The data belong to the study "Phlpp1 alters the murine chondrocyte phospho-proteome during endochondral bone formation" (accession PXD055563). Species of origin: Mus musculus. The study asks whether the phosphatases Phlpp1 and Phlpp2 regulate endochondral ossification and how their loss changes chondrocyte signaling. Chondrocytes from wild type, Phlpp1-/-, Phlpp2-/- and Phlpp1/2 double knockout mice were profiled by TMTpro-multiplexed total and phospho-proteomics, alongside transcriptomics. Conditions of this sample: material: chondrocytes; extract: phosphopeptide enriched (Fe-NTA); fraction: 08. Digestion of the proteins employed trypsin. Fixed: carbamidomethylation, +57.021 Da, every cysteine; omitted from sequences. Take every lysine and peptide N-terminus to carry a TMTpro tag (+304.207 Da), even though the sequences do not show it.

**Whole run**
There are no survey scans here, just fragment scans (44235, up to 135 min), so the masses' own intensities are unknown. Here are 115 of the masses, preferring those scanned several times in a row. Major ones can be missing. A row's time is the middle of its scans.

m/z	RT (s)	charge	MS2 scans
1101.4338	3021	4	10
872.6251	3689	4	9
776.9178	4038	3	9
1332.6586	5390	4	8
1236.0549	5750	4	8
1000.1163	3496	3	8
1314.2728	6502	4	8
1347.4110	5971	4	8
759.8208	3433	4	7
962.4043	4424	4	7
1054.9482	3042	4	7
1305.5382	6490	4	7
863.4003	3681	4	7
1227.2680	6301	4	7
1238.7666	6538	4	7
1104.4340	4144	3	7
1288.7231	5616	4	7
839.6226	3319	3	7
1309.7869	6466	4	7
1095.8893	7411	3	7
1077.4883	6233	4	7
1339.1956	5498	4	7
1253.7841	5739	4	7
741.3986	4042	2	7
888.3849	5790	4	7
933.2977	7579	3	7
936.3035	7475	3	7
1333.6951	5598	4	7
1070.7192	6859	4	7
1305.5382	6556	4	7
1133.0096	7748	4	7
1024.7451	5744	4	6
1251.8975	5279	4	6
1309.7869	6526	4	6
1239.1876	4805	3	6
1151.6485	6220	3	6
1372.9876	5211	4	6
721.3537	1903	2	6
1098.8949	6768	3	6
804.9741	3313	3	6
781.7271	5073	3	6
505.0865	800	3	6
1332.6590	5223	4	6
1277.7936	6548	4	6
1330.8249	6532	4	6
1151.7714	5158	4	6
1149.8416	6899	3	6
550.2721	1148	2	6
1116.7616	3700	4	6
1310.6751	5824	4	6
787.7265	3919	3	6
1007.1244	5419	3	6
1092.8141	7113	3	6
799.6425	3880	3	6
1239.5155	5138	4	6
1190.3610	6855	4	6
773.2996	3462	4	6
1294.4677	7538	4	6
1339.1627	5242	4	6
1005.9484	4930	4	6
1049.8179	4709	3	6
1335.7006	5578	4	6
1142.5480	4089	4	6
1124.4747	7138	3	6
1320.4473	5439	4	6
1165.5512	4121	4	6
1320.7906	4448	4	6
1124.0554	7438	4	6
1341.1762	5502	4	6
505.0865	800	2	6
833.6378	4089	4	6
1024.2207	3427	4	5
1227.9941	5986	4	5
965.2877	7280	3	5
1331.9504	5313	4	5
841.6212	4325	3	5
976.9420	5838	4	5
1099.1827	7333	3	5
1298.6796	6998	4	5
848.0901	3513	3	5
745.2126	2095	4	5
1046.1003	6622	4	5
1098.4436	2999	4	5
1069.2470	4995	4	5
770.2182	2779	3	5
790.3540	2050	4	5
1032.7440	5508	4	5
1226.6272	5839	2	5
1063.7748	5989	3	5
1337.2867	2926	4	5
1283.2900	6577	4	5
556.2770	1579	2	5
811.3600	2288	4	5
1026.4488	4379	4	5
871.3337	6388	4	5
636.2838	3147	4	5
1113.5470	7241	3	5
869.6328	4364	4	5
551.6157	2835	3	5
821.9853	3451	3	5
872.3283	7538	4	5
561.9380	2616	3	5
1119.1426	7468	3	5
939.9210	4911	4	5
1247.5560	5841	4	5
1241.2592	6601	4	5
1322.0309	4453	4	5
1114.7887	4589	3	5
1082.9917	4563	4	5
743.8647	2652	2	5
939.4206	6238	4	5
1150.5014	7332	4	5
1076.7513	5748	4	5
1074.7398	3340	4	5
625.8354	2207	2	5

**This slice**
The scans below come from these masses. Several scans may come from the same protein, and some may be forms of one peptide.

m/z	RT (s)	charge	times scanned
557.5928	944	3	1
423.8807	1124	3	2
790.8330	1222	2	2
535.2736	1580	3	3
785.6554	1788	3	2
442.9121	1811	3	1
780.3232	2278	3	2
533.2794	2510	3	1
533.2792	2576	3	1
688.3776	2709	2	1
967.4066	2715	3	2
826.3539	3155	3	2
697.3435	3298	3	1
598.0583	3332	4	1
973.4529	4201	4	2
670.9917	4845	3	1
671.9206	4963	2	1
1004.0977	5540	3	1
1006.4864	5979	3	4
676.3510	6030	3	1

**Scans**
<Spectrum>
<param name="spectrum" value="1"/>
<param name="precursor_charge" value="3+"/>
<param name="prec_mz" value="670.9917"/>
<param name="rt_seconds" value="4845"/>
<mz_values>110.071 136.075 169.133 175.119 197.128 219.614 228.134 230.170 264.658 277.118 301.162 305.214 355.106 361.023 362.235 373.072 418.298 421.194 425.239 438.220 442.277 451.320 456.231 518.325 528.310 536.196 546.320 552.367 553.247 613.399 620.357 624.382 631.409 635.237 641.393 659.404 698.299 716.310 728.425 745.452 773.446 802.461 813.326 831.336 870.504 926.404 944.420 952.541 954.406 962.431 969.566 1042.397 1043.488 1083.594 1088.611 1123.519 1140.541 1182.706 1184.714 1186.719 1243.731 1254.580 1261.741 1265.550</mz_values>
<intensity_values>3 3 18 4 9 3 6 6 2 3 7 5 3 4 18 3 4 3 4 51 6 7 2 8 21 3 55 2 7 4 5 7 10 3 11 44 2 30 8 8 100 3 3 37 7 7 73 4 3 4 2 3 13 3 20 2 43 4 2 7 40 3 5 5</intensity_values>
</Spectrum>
Potential peptides:
1. GPSLNPVLDYDHGS[Phospho]R [99%]
Source protein: Matrin-3 (Matr3, Q8K310)
Labelled peaks:
imm. H	110.071
imm. Y	136.075
internal PV-CO	169.133
y1	175.119
internal PV	197.128
y4-H3PO4^2	219.614
internal LN	228.134
y3-H3PO4	301.162
cleaved tag	305.214
b1	362.235
internal PVLD	425.239
y4-H3PO4	438.220
a3	518.325
b3-H2O	528.310
y4	536.196
b3	546.320
y5-H3PO4	553.247
a4	631.409
b4-H2O	641.393
b4	659.404
y6-H3PO4	716.310
a5	745.452
b5	773.446
y7-H3PO4	831.336
b6	870.504
y8-H3PO4	944.420
b7-NH3	952.541
b7	969.566
y8	1042.397
y9-H3PO4	1043.488
y10-H3PO4	1140.541
y11-H3PO4	1254.580

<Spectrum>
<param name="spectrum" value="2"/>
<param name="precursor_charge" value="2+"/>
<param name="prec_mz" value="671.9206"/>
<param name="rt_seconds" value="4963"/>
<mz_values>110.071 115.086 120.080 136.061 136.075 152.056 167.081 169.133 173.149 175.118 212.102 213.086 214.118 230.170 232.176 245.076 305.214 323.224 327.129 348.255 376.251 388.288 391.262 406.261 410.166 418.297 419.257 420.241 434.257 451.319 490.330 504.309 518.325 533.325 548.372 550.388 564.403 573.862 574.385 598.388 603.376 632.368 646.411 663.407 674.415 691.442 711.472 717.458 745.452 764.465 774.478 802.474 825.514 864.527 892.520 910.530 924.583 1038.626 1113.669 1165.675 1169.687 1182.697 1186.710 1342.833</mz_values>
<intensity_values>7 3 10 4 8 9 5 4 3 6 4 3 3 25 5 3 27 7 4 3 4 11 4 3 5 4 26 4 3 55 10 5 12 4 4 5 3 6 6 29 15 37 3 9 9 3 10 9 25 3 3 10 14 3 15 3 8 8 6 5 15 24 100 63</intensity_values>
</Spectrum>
Potential peptides:
1. QAVAAFK [45%]
2. none of these [55%]
Source protein: Jhy protein (Jhy, E9Q793), if the peptide is right
Labelled peaks:
imm. F	120.080
cleaved tag	305.214
y1	451.319
b2	504.309
y2	598.388
b3	603.376
parent-NH3^2	663.407
b4	674.415
a5	717.458
b5	745.452
a6	864.527
b6	892.520
parent	1342.833

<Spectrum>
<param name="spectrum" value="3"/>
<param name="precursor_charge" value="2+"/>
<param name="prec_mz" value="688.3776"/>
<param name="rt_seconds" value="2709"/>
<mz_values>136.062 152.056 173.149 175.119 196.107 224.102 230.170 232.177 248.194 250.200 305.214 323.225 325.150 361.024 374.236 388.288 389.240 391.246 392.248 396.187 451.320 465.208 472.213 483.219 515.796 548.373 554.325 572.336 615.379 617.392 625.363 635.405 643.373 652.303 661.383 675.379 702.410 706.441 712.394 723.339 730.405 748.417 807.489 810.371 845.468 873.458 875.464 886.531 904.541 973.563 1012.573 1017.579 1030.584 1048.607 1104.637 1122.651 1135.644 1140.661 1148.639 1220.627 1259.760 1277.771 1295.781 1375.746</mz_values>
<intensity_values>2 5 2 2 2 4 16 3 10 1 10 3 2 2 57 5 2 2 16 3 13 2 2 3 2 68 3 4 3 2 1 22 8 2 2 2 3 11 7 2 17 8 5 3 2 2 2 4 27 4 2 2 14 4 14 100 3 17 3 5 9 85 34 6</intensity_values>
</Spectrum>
Potential peptides:
1. S[Phospho]PTASPK [99%]
Source protein: E3 ubiquitin-protein ligase PDZRN3 (Pdzrn3, Q69ZS0)
Labelled peaks:
cleaved tag	305.214
y1	451.320
b1	472.213
y2	548.373
b3-H3PO4	572.336
y3-H2O	617.392
y3	635.405
b4-H3PO4	643.373
b3-H2O	652.303
y4	706.441
b4-H2O	723.339
b5-H3PO4	730.405
y5	807.489
b5-H2O	810.371
y6-H2O	886.531
y6	904.541
parent	1375.746

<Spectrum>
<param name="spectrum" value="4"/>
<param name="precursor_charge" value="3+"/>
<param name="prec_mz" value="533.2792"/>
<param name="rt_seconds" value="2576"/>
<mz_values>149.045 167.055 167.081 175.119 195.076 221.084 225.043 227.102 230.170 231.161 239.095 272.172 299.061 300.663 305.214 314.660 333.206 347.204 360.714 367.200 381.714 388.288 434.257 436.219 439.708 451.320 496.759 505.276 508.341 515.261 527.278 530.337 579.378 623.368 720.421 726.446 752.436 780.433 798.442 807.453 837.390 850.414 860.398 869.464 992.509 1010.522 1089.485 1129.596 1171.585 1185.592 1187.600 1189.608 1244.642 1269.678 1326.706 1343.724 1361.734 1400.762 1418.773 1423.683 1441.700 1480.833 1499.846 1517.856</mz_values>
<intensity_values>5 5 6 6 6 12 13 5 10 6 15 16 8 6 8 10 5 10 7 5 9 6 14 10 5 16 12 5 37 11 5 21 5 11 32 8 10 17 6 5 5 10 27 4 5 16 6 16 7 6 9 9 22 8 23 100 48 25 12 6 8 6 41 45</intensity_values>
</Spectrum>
Potential peptides:
1. RS[Phospho]YSPDGK [99%]
Source protein: Matrin-3 (Matr3, Q8K310)
Labelled peaks:
b1^2	231.161
cleaved tag	305.214
b2^2	314.660
b3-H3PO4^2	347.204
y4^2	360.714
b4^2	439.708
y1	451.320
b6-H3PO4^2	496.759
y2	508.341
parent-H2O^3	527.278
b2-H3PO4	530.337
y3	623.368
y4	720.421
b4-H3PO4	780.433
y5	807.453
b4-H2O	860.398
b6-H3PO4	992.509

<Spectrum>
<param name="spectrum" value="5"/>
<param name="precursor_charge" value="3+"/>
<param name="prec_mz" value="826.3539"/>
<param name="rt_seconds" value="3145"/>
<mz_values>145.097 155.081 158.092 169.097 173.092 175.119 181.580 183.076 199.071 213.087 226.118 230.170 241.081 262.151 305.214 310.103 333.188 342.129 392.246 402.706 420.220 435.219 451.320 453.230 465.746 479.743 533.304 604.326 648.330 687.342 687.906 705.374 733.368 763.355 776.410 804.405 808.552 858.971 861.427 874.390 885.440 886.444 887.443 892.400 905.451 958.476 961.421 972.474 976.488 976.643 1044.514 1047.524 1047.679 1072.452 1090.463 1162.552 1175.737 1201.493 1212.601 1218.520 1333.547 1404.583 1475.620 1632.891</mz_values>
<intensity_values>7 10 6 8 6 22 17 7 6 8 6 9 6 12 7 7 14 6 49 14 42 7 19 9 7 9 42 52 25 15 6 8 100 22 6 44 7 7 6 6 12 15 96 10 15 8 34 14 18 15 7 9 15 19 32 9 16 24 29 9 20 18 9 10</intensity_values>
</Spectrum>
Potential peptides: unknown

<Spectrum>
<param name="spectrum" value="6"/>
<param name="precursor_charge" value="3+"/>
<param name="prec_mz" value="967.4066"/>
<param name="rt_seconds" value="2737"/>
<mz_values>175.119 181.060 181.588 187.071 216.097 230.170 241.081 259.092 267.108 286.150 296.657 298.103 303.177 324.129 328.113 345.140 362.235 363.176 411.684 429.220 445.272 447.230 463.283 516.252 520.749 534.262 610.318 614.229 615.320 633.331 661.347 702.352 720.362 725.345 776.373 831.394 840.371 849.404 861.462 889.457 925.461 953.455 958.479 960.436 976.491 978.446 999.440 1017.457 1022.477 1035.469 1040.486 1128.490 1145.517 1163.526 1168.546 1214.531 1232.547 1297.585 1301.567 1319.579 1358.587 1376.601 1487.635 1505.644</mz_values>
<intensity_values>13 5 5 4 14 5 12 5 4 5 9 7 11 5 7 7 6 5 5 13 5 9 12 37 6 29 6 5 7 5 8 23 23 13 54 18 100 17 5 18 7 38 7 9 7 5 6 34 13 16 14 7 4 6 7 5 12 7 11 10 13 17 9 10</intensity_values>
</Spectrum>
Potential peptides:
1. GTM[Oxidation]DDISQEEGSS[Phospho]QGEESVSGSQR [90%]
2. GTM[Oxidation]DDISQEEGS[Phospho]SQGEESVSGSQR [10%]
Positional isomers that this scan does not fully resolve.
Source protein: Structural maintenance of chromosomes protein 1A (Smc1a, Q9CU62)
Labelled peaks, taking the likeliest candidate:
y1	175.119
internal EG	187.071
internal SQ	216.097
internal EE-H2O	241.081
internal EE	259.092
y2-NH3	286.150
y2	303.177
internal SQE	345.140
b1	362.235
y4-H2O	429.220
b2-H2O	445.272
y4	447.230
b2	463.283
y5-H2O	516.252
y5	534.262
b3	610.318
y6-H2O	615.320
y6	633.331
b4-CH4SO	661.347
y7-H2O	702.352
y7	720.362
b4	725.345
b5-CH4SO	776.373
y8-H2O	831.394
b5	840.371
y8	849.404
b6-CH4SO	889.457
a6	925.461
b6	953.455
y9-H2O	960.436
b7-CH4SO	976.491
y9	978.446
y10-H2O	1017.457
b7-H2O	1022.477
y10	1035.469
b7	1040.486
y11-H2O	1145.517
y11	1163.526
b8	1168.546
y12-H3PO4	1232.547
b9	1297.585
y13-H3PO4	1319.579
y14-H3PO4	1376.601
y15-H3PO4	1505.644

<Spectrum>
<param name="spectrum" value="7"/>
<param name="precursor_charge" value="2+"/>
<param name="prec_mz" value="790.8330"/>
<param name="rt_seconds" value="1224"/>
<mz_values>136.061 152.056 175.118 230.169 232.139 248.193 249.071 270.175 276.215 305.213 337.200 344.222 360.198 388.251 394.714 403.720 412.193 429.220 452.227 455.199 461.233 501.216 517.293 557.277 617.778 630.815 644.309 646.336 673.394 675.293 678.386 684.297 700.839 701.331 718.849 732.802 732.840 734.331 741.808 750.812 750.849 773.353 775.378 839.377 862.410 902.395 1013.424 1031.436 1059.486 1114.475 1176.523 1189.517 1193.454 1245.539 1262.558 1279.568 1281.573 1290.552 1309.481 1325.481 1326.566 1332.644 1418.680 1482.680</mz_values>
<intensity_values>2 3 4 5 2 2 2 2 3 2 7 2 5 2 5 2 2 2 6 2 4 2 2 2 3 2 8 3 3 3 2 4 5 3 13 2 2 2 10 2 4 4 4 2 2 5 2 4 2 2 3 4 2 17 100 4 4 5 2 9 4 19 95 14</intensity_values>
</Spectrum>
Potential peptides:
1. M[Oxidation]EEESQS[Phospho]QGR [85%]
2. none of these [15%]
Source protein: Structural maintenance of chromosomes protein 1A (Smc1a, Q9CU62)
Labelled peaks:
y1	175.118
y2	232.139
cleaved tag	305.213
y3	360.198
y4-H3PO4	429.220
b2-CH4SO	517.293
y5-H3PO4	557.277
y6-H3PO4	644.309
b3-CH4SO	646.336
y7-H3PO4	773.353
b4-CH4SO	775.378
b4	839.377
b5-CH4SO	862.410
y8-H3PO4	902.395
y9-H3PO4	1031.436

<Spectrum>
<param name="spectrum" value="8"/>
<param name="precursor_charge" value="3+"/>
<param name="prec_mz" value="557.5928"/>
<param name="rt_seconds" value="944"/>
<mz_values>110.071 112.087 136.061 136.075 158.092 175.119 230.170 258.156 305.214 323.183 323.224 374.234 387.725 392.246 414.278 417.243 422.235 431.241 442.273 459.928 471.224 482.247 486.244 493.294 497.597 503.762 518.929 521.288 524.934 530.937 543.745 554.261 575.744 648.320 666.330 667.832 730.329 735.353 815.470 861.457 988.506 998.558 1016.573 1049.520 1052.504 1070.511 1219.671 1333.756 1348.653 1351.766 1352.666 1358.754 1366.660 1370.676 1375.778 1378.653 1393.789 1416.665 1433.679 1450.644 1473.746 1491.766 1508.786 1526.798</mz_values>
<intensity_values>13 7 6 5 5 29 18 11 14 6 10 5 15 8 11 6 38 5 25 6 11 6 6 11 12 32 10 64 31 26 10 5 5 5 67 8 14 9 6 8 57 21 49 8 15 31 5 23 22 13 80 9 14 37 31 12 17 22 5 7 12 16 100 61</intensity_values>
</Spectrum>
Potential peptides:
1. SEPRS[Phospho]PSHSM[Oxidation]R [99%]
Source protein: Histone-lysine N-methyltransferase 2A (Kmt2a, P55200)
Labelled peaks:
imm. H	110.071
imm. R-NH3	112.087
y1-NH3	158.092
y1	175.119
y2-CH4SO	258.156
cleaved tag	305.214
b4^2	387.725
b1	392.246
b5-H3PO4^2	422.235
b5^2	471.224
y4-CH4SO	482.247
a2	493.294
b2	521.288
parent-H3PO4^3	524.934
y9-CH4SO^2	543.745
b7-H2O^2	554.261
y9^2	575.744
y6-CH4SO	666.330
y6	730.329
y9-H3PO4	1052.504

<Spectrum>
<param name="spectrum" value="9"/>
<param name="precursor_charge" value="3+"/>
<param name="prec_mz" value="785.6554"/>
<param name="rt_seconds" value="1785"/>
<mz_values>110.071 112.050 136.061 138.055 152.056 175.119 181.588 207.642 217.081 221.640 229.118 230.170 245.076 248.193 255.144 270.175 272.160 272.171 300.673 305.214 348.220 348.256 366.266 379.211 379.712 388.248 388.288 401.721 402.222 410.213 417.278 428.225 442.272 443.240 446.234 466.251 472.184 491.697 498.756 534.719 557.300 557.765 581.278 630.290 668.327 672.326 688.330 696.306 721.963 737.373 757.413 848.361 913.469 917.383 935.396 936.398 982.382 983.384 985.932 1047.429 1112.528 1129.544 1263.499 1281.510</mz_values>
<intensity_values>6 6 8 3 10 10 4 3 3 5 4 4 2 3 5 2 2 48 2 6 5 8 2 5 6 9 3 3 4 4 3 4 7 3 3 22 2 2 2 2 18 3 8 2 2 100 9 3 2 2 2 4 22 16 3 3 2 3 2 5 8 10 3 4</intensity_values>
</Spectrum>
Potential peptides:
1. HDDLQTDES[Phospho]SM[Oxidation]DDGHPR [50%]
2. HDDLQTDESS[Phospho]M[Oxidation]DDGHPR [40%]
3. HDDLQT[Phospho]DESSM[Oxidation]DDGHPR [5%]
Positional isomers that this scan does not fully resolve.
Source protein: Ran-binding protein 10 (Ranbp10, Q6VN19)
Labelled peaks, taking the likeliest candidate:
imm. H	110.071
y1	175.119
internal TD	217.081
b1^2	221.640
internal DL	229.118
internal DE	245.076
y2-NH3	255.144
y2	272.171
cleaved tag	305.214
b1	442.272
y4	466.251
b6-H2O^2	498.756
b2	557.300
y5	581.278
b3	672.326
y6	696.306
b5	913.469
b7	1129.544

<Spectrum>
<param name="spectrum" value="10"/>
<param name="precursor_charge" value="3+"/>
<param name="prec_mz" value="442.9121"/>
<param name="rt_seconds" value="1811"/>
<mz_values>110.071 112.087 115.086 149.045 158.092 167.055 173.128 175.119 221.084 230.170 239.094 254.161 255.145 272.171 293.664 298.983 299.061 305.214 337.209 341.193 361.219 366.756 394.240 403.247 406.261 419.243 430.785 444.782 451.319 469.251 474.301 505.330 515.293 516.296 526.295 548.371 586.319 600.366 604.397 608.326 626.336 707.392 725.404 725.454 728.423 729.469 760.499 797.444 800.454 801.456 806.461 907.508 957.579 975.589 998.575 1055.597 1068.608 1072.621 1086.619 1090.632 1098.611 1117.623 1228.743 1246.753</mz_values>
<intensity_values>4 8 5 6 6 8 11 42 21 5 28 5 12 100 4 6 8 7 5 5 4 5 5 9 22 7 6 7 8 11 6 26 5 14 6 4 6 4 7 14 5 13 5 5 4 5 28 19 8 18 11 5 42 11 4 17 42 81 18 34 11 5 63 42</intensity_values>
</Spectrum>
Potential peptides:
1. TVVRQS[Phospho]PR [99%]
Source protein: Histone-lysine N-methyltransferase 2A (Kmt2a, P55200)
Labelled peaks:
imm. R-NH3	112.087
y1-NH3	158.092
y1	175.119
y2-H2O	254.161
y2-NH3	255.145
y2	272.171
cleaved tag	305.214
y3-H3PO4	341.193
b1	406.261
b5^2	444.782
y4-H3PO4	469.251
b2	505.330
b3	604.397
b4	760.499
b6-H3PO4	957.579

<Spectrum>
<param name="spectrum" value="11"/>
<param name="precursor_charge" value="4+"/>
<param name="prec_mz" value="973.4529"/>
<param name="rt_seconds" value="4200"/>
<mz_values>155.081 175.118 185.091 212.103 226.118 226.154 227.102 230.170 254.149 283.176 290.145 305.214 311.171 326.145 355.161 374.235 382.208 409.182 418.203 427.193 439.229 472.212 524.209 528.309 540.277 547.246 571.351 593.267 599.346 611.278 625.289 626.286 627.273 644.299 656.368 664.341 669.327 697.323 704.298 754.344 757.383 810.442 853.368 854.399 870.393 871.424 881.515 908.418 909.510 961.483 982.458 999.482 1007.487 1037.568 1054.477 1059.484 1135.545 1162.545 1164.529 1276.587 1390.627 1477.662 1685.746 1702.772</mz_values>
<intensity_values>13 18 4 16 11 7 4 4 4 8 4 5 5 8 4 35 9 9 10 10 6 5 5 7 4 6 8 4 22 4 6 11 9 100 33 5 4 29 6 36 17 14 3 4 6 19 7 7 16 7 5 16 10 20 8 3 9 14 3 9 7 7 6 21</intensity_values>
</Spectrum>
Potential peptides:
1. S[Phospho]PGAGPGVQPSPNNTLSQDPQSNNYQNLPEQDR [99%]
Source protein: Histone-lysine N-methyltransferase 2A (Kmt2a, P55200)
Labelled peaks:
internal PG	155.081
y1	175.118
internal PS	185.091
internal PN	212.103
internal QP	226.118
internal PE	227.102
internal PGV	254.149
y2	290.145
cleaved tag	305.214
internal GPGV	311.171
internal PNN	326.145
internal PEQ	355.161
internal PGVQ	382.208
y3	418.203
internal PNNT	427.193
b1	472.212
b3-H3PO4	528.309
internal PNNTL	540.277
y4	547.246
b4-H3PO4	599.346
internal PSPNNT	611.278
b3	626.286
y5-NH3	627.273
y5	644.299
b5-H3PO4	656.368
a4	669.327
b4	697.323
internal PQSNNY	704.298
b5	754.344
y6	757.383
b7-H3PO4	810.442
y7-NH3	854.399
y7	871.424
b7	908.418
b8-H3PO4	909.510
y8-NH3	982.458
y8	999.482
b8	1007.487
b9-H3PO4	1037.568
b9	1135.545
y9	1162.545
y10	1276.587
y11	1390.627
y12	1477.662
y14-NH3	1685.746
y14	1702.772

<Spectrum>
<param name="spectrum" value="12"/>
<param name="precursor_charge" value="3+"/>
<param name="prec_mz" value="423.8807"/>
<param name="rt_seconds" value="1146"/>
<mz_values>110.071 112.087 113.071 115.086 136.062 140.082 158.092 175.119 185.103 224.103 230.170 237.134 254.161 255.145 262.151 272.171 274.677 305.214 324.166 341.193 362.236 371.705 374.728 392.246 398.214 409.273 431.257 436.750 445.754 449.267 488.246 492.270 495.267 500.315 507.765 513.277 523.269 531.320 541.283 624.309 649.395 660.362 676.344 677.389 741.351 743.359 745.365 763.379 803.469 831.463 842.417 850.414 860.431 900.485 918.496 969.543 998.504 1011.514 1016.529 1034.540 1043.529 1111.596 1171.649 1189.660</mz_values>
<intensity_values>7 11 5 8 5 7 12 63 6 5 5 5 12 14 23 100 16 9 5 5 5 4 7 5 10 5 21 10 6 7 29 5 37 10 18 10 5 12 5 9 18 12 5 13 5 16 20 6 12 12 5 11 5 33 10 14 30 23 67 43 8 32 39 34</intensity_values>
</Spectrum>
Potential peptides:
1. SREPGS[Phospho]PR [99%]
Source protein: Short stature homeobox protein 2 (Shox2, P70390)
Labelled peaks:
imm. R-NH3	112.087
y1-NH3	158.092
y1	175.119
y2-H2O	254.161
y2-NH3	255.145
y2	272.171
b2^2	274.677
cleaved tag	305.214
y3-H3PO4	341.193
b1	392.246
y4-H3PO4	398.214
y5-H3PO4	495.267
b2-NH3	531.320
y6-H3PO4	624.309
a3	649.395
b3-NH3	660.362
b3	677.389
a5	803.469
b5	831.463
b6-H3PO4	900.485

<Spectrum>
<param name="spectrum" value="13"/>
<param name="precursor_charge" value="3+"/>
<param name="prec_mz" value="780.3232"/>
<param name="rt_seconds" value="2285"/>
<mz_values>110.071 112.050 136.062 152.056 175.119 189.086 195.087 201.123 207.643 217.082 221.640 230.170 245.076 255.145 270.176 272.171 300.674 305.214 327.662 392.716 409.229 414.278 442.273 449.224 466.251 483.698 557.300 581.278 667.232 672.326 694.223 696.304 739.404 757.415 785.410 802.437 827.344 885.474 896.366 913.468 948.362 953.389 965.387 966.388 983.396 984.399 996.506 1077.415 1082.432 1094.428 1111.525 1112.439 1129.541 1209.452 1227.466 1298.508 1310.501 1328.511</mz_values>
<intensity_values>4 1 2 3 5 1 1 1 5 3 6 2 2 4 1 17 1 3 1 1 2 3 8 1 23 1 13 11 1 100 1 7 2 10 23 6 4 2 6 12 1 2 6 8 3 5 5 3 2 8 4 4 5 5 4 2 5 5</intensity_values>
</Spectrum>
Potential peptides:
1. HDDLQTDESS[Phospho]MDDGHPR [85%]
2. HDDLQTDES[Phospho]SMDDGHPR [15%]
Positional isomers that this scan does not fully resolve.
Source protein: Ran-binding protein 10 (Ranbp10, Q6VN19)
Labelled peaks, taking the likeliest candidate:
imm. H	110.071
y1	175.119
internal TD-CO	189.086
internal GH	195.087
internal TD	217.082
b1^2	221.640
internal DE	245.076
y2-NH3	255.145
y2	272.171
cleaved tag	305.214
b3-H2O^2	327.662
y3	409.229
a1	414.278
b1	442.273
y4-NH3	449.224
y4	466.251
b2	557.300
y5	581.278
b3	672.326
y6	696.304
a4	757.415
b4	785.410
y7	827.344
a5	885.474
y8-H3PO4	896.366
b5	913.468
y9-H3PO4	983.396
b6-H2O	996.506
b7-H2O	1111.525
y10-H3PO4	1112.439
b7	1129.541
y11-H3PO4	1227.466
y12-H3PO4	1328.511

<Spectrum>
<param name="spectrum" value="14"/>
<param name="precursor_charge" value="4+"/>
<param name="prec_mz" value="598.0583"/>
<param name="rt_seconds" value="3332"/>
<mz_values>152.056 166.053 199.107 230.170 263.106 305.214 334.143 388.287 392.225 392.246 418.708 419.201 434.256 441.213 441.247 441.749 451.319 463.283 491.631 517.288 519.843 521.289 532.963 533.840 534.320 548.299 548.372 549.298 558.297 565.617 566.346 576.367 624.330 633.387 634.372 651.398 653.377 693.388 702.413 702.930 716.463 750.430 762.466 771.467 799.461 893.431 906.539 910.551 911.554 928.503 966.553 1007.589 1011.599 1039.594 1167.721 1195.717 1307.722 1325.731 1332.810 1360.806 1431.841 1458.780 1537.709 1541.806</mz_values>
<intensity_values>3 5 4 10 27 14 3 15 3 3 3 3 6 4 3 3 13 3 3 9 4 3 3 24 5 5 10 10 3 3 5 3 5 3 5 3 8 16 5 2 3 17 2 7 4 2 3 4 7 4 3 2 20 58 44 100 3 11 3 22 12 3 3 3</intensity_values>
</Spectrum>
Potential peptides:
1. SYS[Phospho]PDGKESPSDK [90%]
Source protein: Matrin-3 (Matr3, Q8K310)
Labelled peaks:
cleaved tag	305.214
b1	392.246
y1	451.319
y2	566.346
b3-H3PO4	624.330
y3	653.377
y4	750.430
b6-H3PO4	893.431
b7-H3PO4	1325.731
b9-H3PO4	1541.806

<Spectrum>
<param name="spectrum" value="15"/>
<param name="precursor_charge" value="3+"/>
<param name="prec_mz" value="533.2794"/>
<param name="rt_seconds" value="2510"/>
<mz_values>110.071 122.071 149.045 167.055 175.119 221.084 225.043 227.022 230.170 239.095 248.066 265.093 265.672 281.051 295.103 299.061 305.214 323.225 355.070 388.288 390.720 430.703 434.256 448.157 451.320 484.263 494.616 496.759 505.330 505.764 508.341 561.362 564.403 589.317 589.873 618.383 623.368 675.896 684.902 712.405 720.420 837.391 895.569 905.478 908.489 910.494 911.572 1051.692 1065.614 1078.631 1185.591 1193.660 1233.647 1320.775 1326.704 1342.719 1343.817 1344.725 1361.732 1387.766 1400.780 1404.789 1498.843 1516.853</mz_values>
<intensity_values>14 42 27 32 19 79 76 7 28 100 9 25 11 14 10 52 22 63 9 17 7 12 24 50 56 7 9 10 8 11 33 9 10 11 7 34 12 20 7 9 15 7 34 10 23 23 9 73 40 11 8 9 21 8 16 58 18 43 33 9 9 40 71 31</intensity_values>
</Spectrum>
Same precursor as scan 4. A modification may sit on another residue here, which would move the fragments between the two sites. Recurring here: scan 4's y1, y2, y3 and y4.
Potential peptides:
1. RSYS[Phospho]PDGK [55%]
2. RS[Phospho]YSPDGK [30%]
Positional isomers that this scan does not fully resolve.
Source protein: Matrin-3 (Matr3, Q8K310)
Labelled peaks, taking the likeliest candidate:
b2-H2O^2	265.672
cleaved tag	305.214
b4-H3PO4^2	390.720
b4-H2O^2	430.703
y1	451.320
b6-H3PO4^2	496.759
y2	508.341
y3	623.368
y4	720.420

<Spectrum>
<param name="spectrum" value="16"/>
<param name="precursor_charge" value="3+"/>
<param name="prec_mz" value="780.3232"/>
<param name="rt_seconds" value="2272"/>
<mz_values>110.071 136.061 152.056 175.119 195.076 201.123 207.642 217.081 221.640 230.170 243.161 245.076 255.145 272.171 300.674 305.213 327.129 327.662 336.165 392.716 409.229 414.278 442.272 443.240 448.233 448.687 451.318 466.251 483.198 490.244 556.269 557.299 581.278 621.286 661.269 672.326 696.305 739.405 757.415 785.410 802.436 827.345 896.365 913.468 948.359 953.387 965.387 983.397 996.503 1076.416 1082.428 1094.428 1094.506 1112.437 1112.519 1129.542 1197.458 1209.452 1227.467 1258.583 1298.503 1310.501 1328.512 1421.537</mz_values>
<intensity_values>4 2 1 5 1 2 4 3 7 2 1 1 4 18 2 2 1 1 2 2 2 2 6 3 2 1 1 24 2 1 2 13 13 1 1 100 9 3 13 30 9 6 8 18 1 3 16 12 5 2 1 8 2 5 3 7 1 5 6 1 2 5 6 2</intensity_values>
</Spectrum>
Same precursor as scan 13 and at about the same time. Recurring here: scan 13's b7, y1, y2, y3, y4, y5, y6 and y7.
Potential peptides:
1. HDDLQTDESS[Phospho]MDDGHPR [95%]
Source protein: Ran-binding protein 10 (Ranbp10, Q6VN19)
Labelled peaks:
imm. H	110.071
y1	175.119
internal TD	217.081
b1^2	221.640
internal DE	245.076
y2-NH3	255.145
y2	272.171
cleaved tag	305.213
b3-H2O^2	327.662
y3	409.229
a1	414.278
b1	442.272
b5-H2O^2	448.233
y8-H3PO4^2	448.687
y4	466.251
b7-H2O^2	556.269
b2	557.299
y5	581.278
b8-NH3^2	621.286
b3	672.326
y6	696.305
a4	757.415
b4	785.410
y7	827.345
y8-H3PO4	896.365
b5	913.468
y9-H3PO4	983.397
b6-H2O	996.503
y10-H3PO4	1112.437
b7-NH3	1112.519
b7	1129.542
y11-H3PO4	1227.467
b8	1258.583
y12-H3PO4	1328.512

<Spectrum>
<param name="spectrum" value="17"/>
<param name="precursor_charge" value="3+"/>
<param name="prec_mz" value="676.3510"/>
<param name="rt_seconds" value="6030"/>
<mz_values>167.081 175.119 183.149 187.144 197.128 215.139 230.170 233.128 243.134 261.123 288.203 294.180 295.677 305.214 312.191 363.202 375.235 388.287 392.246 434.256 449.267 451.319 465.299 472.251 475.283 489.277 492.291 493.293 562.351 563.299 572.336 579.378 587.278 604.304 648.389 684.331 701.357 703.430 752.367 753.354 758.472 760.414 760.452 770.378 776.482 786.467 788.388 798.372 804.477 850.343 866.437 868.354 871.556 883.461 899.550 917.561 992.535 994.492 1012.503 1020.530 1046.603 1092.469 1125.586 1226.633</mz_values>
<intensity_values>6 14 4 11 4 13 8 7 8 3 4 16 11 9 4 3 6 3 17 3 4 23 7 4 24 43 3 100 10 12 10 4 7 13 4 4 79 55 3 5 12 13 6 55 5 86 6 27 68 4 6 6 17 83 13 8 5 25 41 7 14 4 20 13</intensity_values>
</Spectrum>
Potential peptides:
1. STPLTLEIS[Phospho]PDNSLR [99%]
Source protein: E3 ubiquitin-protein ligase PDZRN3 (Pdzrn3, Q69ZS0)
Labelled peaks:
y1	175.119
internal LT-CO	187.144
internal LT-H2O	197.128
internal LT	215.139
internal LE	243.134
y2	288.203
internal TPL-H2O	294.180
cleaved tag	305.214
internal TPL	312.191
y3	375.235
b1	392.246
a2	465.299
y4-NH3	472.251
b2-H2O	475.283
y4	489.277
b2	493.293
a3	562.351
y10-H3PO4^2	563.299
b3-H2O	572.336
y5-NH3	587.278
y5	604.304
y6-NH3	684.331
y6	701.357
b4	703.430
y7-H3PO4	770.378
a5	776.482
b5-H2O	786.467
b5	804.477
y7-H2O	850.343
y7	868.354
y8-H3PO4	883.461
b6-H2O	899.550
b6	917.561
y9-H3PO4	1012.503
b7	1046.603
y9-H2O	1092.469
y10-H3PO4	1125.586
y11-H3PO4	1226.633

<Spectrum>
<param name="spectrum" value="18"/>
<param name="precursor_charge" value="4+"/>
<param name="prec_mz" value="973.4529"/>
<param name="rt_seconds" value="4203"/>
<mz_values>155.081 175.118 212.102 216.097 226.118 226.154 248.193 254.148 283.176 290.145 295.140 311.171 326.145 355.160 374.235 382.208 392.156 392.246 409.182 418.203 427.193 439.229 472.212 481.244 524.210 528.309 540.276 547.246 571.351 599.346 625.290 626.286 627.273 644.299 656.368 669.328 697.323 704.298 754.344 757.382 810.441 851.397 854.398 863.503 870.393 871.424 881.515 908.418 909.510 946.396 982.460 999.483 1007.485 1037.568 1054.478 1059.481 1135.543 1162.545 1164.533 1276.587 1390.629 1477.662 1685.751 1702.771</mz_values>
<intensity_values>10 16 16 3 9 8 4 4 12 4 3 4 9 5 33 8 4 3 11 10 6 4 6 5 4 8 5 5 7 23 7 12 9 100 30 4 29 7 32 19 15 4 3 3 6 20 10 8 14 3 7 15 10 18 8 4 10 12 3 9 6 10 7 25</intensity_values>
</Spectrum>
Same precursor as scan 11 and at about the same time. The peaks in common include that scan's y6, y7, y8, y9, y10, y11, y12 and y14.
Potential peptides:
1. S[Phospho]PGAGPGVQPSPNNTLSQDPQSNNYQNLPEQDR [99%]
Source protein: Histone-lysine N-methyltransferase 2A (Kmt2a, P55200)
Labelled peaks:
internal PG	155.081
y1	175.118
internal PN	212.102
internal NT	216.097
internal QP	226.118
internal PGV	254.148
y2	290.145
internal GPGV	311.171
internal PNN	326.145
internal PEQ	355.160
internal PGVQ	382.208
internal NNY	392.156
y3	418.203
internal PNNT	427.193
b1	472.212
b3-H3PO4	528.309
internal PNNTL	540.276
y4	547.246
b4-H3PO4	599.346
b3	626.286
y5-NH3	627.273
y5	644.299
b5-H3PO4	656.368
a4	669.328
b4	697.323
internal PQSNNY	704.298
b5	754.344
y6	757.382
b7-H3PO4	810.441
b6	851.397
y7-NH3	854.398
y7	871.424
b7	908.418
b8-H3PO4	909.510
y8-NH3	982.460
y8	999.483
b8	1007.485
b9-H3PO4	1037.568
b9	1135.543
y9	1162.545
y10	1276.587
y11	1390.629
y12	1477.662
y14-NH3	1685.751
y14	1702.771

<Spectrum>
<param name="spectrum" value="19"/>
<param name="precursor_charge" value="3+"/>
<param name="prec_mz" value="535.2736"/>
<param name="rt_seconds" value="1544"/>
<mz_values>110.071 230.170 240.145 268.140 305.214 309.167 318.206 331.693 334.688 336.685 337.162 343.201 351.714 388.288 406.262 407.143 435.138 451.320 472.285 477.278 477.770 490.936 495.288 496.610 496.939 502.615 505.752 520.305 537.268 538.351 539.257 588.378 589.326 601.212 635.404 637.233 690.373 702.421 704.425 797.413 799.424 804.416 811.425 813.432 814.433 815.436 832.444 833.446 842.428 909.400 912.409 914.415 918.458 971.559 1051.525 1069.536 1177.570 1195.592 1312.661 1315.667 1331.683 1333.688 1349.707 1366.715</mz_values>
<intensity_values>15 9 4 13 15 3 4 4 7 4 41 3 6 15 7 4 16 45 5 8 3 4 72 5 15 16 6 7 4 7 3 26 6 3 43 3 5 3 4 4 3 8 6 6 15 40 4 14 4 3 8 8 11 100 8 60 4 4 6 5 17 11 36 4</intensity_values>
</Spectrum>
Potential peptides:
1. TNS[Phospho]TNNHK [85%]
2. TNST[Phospho]NNHK [15%]
Positional isomers that this scan does not fully resolve.
Source protein: Neuroplastin (Nptn, P97300)
Labelled peaks, taking the likeliest candidate:
imm. H	110.071
cleaved tag	305.214
y3-NH3^2	343.201
y3^2	351.714
b1	406.262
y1	451.320
parent-H3PO4^3	502.615
b2	520.305
y2	588.378
b3-H3PO4	589.326
b4-H3PO4	690.373
y3	702.421
b5-H3PO4	804.416
b6-H3PO4	918.458

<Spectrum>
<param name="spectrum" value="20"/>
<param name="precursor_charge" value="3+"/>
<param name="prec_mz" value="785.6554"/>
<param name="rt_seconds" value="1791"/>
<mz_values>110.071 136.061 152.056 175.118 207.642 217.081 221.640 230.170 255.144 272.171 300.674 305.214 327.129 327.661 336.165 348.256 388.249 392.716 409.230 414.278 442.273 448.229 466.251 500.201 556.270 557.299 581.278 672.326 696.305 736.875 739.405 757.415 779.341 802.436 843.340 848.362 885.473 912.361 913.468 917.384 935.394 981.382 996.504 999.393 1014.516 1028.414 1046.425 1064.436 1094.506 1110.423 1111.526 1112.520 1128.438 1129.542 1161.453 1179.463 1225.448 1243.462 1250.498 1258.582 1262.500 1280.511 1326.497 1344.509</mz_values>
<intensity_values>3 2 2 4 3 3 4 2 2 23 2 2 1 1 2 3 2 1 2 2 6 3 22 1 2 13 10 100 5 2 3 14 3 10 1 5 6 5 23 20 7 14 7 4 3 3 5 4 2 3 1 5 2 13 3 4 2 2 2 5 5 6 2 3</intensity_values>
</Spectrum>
Against scan 13, this peptide measures about 16.00 Da heavier. Shared peaks include that scan's b5, b7, y1, y2, y3, y4, y5 and y6. Shifted by that mass: scan 13's y7 to 843.340.
Potential peptides:
1. HDDLQTDESS[Phospho]M[Oxidation]DDGHPR [85%]
2. HDDLQTDES[Phospho]SM[Oxidation]DDGHPR [10%]
Positional isomers that this scan does not fully resolve.
Source protein: Ran-binding protein 10 (Ranbp10, Q6VN19)
Labelled peaks, taking the likeliest candidate:
imm. H	110.071
y1	175.118
internal TD	217.081
b1^2	221.640
y2-NH3	255.144
y2	272.171
cleaved tag	305.214
b3-H2O^2	327.661
y3	409.230
a1	414.278
b1	442.273
b5-H2O^2	448.229
y4	466.251
y9-H3PO4^2	500.201
b7-H2O^2	556.270
b2	557.299
y5	581.278
b3	672.326
y6	696.305
y7-CH4SO	779.341
y7	843.340
a5	885.473
y8-H3PO4	912.361
b5	913.468
b6-H2O	996.504
y9-H3PO4	999.393
b6	1014.516
b7-H2O	1111.526
b7-NH3	1112.520
y10-H3PO4	1128.438
b7	1129.542
y11-H3PO4	1243.462
b8	1258.582
y12-H3PO4	1344.509

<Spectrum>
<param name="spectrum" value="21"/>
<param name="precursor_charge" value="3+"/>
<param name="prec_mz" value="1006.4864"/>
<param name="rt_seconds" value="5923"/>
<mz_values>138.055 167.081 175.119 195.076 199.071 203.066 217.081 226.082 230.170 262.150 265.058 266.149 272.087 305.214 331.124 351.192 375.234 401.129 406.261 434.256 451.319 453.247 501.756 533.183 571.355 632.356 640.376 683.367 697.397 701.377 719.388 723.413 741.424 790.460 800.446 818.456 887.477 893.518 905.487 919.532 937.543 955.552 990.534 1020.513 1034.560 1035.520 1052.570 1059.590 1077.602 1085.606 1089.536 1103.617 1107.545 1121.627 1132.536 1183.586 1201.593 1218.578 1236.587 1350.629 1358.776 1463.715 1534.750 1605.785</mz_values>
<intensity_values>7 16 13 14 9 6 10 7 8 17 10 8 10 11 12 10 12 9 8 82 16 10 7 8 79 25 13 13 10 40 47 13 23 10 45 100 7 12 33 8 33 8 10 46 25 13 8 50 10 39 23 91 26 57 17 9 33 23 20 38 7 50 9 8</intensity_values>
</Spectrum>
Potential peptides:
1. EPTSVSDSENIAAIPS[Phospho]PVTS[Phospho]PVLSR [98%]
Source protein: Phospholipase DDHD1 (Ddhd1, Q80YA3)
Labelled peaks:
y1	175.119
internal SE-H2O	199.071
internal SD	203.066
internal SE	217.081
y2	262.150
internal PS[Phospho]	265.058
cleaved tag	305.214
internal SEN	331.124
y3	375.234
a1	406.261
b1	434.256
y5	571.355
b3	632.356
y6-H3PO4	640.376
b4-H2O	701.377
b4	719.388
y7-H3PO4	741.424
a5	790.460
b5-H2O	800.446
b5	818.456
b6-H2O	887.477
b6	905.487
y9-H3PO4	937.543
b7	1020.513
y9	1035.520
b8-H2O	1089.536
b8	1107.545
y11-H3PO4	1201.593
b9-H2O	1218.578
b9	1236.587
b10	1350.629
b11	1463.715
b12	1534.750
b13	1605.785

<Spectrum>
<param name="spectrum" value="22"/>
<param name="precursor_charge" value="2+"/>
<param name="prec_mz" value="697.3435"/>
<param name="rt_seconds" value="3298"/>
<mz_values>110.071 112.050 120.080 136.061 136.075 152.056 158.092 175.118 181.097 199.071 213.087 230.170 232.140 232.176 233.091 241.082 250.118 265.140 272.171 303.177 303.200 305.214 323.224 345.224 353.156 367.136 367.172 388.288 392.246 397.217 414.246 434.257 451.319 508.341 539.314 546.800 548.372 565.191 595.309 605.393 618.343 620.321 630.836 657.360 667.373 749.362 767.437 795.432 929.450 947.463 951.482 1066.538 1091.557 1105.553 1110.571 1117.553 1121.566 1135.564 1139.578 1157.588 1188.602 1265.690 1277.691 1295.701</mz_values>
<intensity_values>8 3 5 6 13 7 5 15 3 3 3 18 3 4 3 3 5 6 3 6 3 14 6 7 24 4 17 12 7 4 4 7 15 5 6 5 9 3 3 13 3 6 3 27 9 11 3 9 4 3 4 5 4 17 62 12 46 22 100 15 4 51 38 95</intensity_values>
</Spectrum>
Potential peptides:
1. SFQQSS[Phospho]LGR [70%]
2. SFQQS[Phospho]SLGR [20%]
Positional isomers that this scan does not fully resolve.
Source protein: Matrin-3 (Matr3, Q8K310)
Labelled peaks, taking the likeliest candidate:
imm. F	120.080
y1-NH3	158.092
y1	175.118
y2	232.140
cleaved tag	305.214
y3	345.224
b1	392.246
y4-H3PO4	414.246
b2	539.314
b3	667.373
a4	767.437
b4	795.432
b6-H3PO4	951.482

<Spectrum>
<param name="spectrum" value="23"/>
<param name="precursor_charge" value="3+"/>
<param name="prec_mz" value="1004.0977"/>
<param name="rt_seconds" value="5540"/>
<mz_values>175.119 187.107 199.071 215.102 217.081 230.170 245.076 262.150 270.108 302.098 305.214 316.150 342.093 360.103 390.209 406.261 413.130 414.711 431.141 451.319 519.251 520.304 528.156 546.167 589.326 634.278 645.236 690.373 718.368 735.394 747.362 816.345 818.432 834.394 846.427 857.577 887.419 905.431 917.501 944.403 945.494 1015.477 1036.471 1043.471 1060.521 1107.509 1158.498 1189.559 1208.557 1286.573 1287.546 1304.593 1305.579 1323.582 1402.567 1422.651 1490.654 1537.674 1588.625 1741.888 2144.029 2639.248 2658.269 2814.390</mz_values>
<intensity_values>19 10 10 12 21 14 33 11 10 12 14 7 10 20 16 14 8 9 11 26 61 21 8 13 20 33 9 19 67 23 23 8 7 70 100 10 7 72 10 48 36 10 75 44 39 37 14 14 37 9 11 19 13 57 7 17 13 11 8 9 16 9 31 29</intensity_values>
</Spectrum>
Potential peptides:
1. TNS[Phospho]EQVDEDADVDTAMASLDEQSR [99%]
Source protein: Ubiquitin carboxyl-terminal hydrolase 20 (Usp20, Q8C6M1)
Labelled peaks:
y1	175.119
internal VD-CO	187.107
internal DT-H2O	199.071
internal VD	215.102
internal DT	217.081
internal DE	245.076
y2	262.150
internal DAD	302.098
cleaved tag	305.214
internal VDT	316.150
internal DED-H2O	342.093
internal DED	360.103
y3	390.209
b1	406.261
internal DEDA	431.141
y4	519.251
b2	520.304
b3-H3PO4	589.326
y5	634.278
b4-H3PO4	718.368
y6	747.362
b4	816.345
y7	834.394
b5-H3PO4	846.427
y8-H2O	887.419
y8	905.431
b5	944.403
b6-H3PO4	945.494
a6	1015.477
y9	1036.471
b6	1043.471
b7-H3PO4	1060.521
y10	1107.509
b7	1158.498
b8-H3PO4	1189.559
y11	1208.557
b8	1287.546
b9-H3PO4	1304.593
y12-H2O	1305.579
y12	1323.582
b9	1402.567
y13	1422.651
b11-H3PO4	1490.654
y14	1537.674
b11	1588.625

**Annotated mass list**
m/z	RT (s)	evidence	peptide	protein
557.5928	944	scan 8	SEPRS[Phospho]PSHSM[Oxidation]R	Kmt2a
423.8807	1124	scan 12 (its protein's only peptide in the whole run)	SREPGS[Phospho]PR	Shox2 (rests on one peptide)
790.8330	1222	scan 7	M[Oxidation]EEESQS[Phospho]QGR	Smc1a
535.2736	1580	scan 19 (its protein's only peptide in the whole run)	TNS[Phospho]TNNHK (site uncertain)	Nptn (rests on one peptide)
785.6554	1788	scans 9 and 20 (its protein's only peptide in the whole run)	HDDLQTDESS[Phospho]M[Oxidation]DDGHPR (site uncertain)	Ranbp10 (rests on one peptide)
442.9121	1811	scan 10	TVVRQS[Phospho]PR	Kmt2a
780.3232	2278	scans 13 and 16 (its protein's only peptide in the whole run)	HDDLQTDESS[Phospho]MDDGHPR	Ranbp10 (rests on one peptide)
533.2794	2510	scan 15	RSYS[Phospho]PDGK (site uncertain)	Matr3
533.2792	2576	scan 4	RS[Phospho]YSPDGK	Matr3
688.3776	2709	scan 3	S[Phospho]PTASPK	Pdzrn3
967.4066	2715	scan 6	GTM[Oxidation]DDISQEEGSS[Phospho]QGEESVSGSQR (site uncertain)	Smc1a
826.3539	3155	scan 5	unknown	-
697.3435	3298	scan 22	SFQQSS[Phospho]LGR (site uncertain)	Matr3
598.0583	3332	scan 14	SYS[Phospho]PDGKESPSDK	Matr3
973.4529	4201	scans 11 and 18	S[Phospho]PGAGPGVQPSPNNTLSQDPQSNNYQNLPEQDR	Kmt2a
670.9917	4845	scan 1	GPSLNPVLDYDHGS[Phospho]R	Matr3
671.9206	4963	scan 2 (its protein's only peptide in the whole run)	QAVAAFK (only a guess)	Jhy, if the peptide is right (rests on one peptide)
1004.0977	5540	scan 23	TNS[Phospho]EQVDEDADVDTAMASLDEQSR	Usp20
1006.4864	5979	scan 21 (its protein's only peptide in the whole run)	EPTSVSDSENIAAIPS[Phospho]PVTS[Phospho]PVLSR	Ddhd1 (rests on one peptide)
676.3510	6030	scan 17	STPLTLEIS[Phospho]PDNSLR	Pdzrn3

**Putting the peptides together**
- Scans 1, 4, 14, 15 and 22: 4 peptides of Matrin-3 (Matr3, Q8K310). These scans cover residues 4-12, 193-207 and 595-608 of its 846 residues.
- Scans 3 and 17: 2 peptides of E3 ubiquitin-protein ligase PDZRN3 (Pdzrn3, Q69ZS0). These scans cover residues 767-781 and 845-851 of its 1063 residues.
- Scans 6 and 7: 2 peptides of Structural maintenance of chromosomes protein 1A (Smc1a, Q9CU62). These scans cover residues 354-363 and 945-968 of its 1233 residues.
- Scans 8, 10, 11 and 18: 3 peptides of Histone-lysine N-methyltransferase 2A (Kmt2a, P55200). These scans cover residues 344-351, 744-754 and 2560-2592 of its 3966 residues.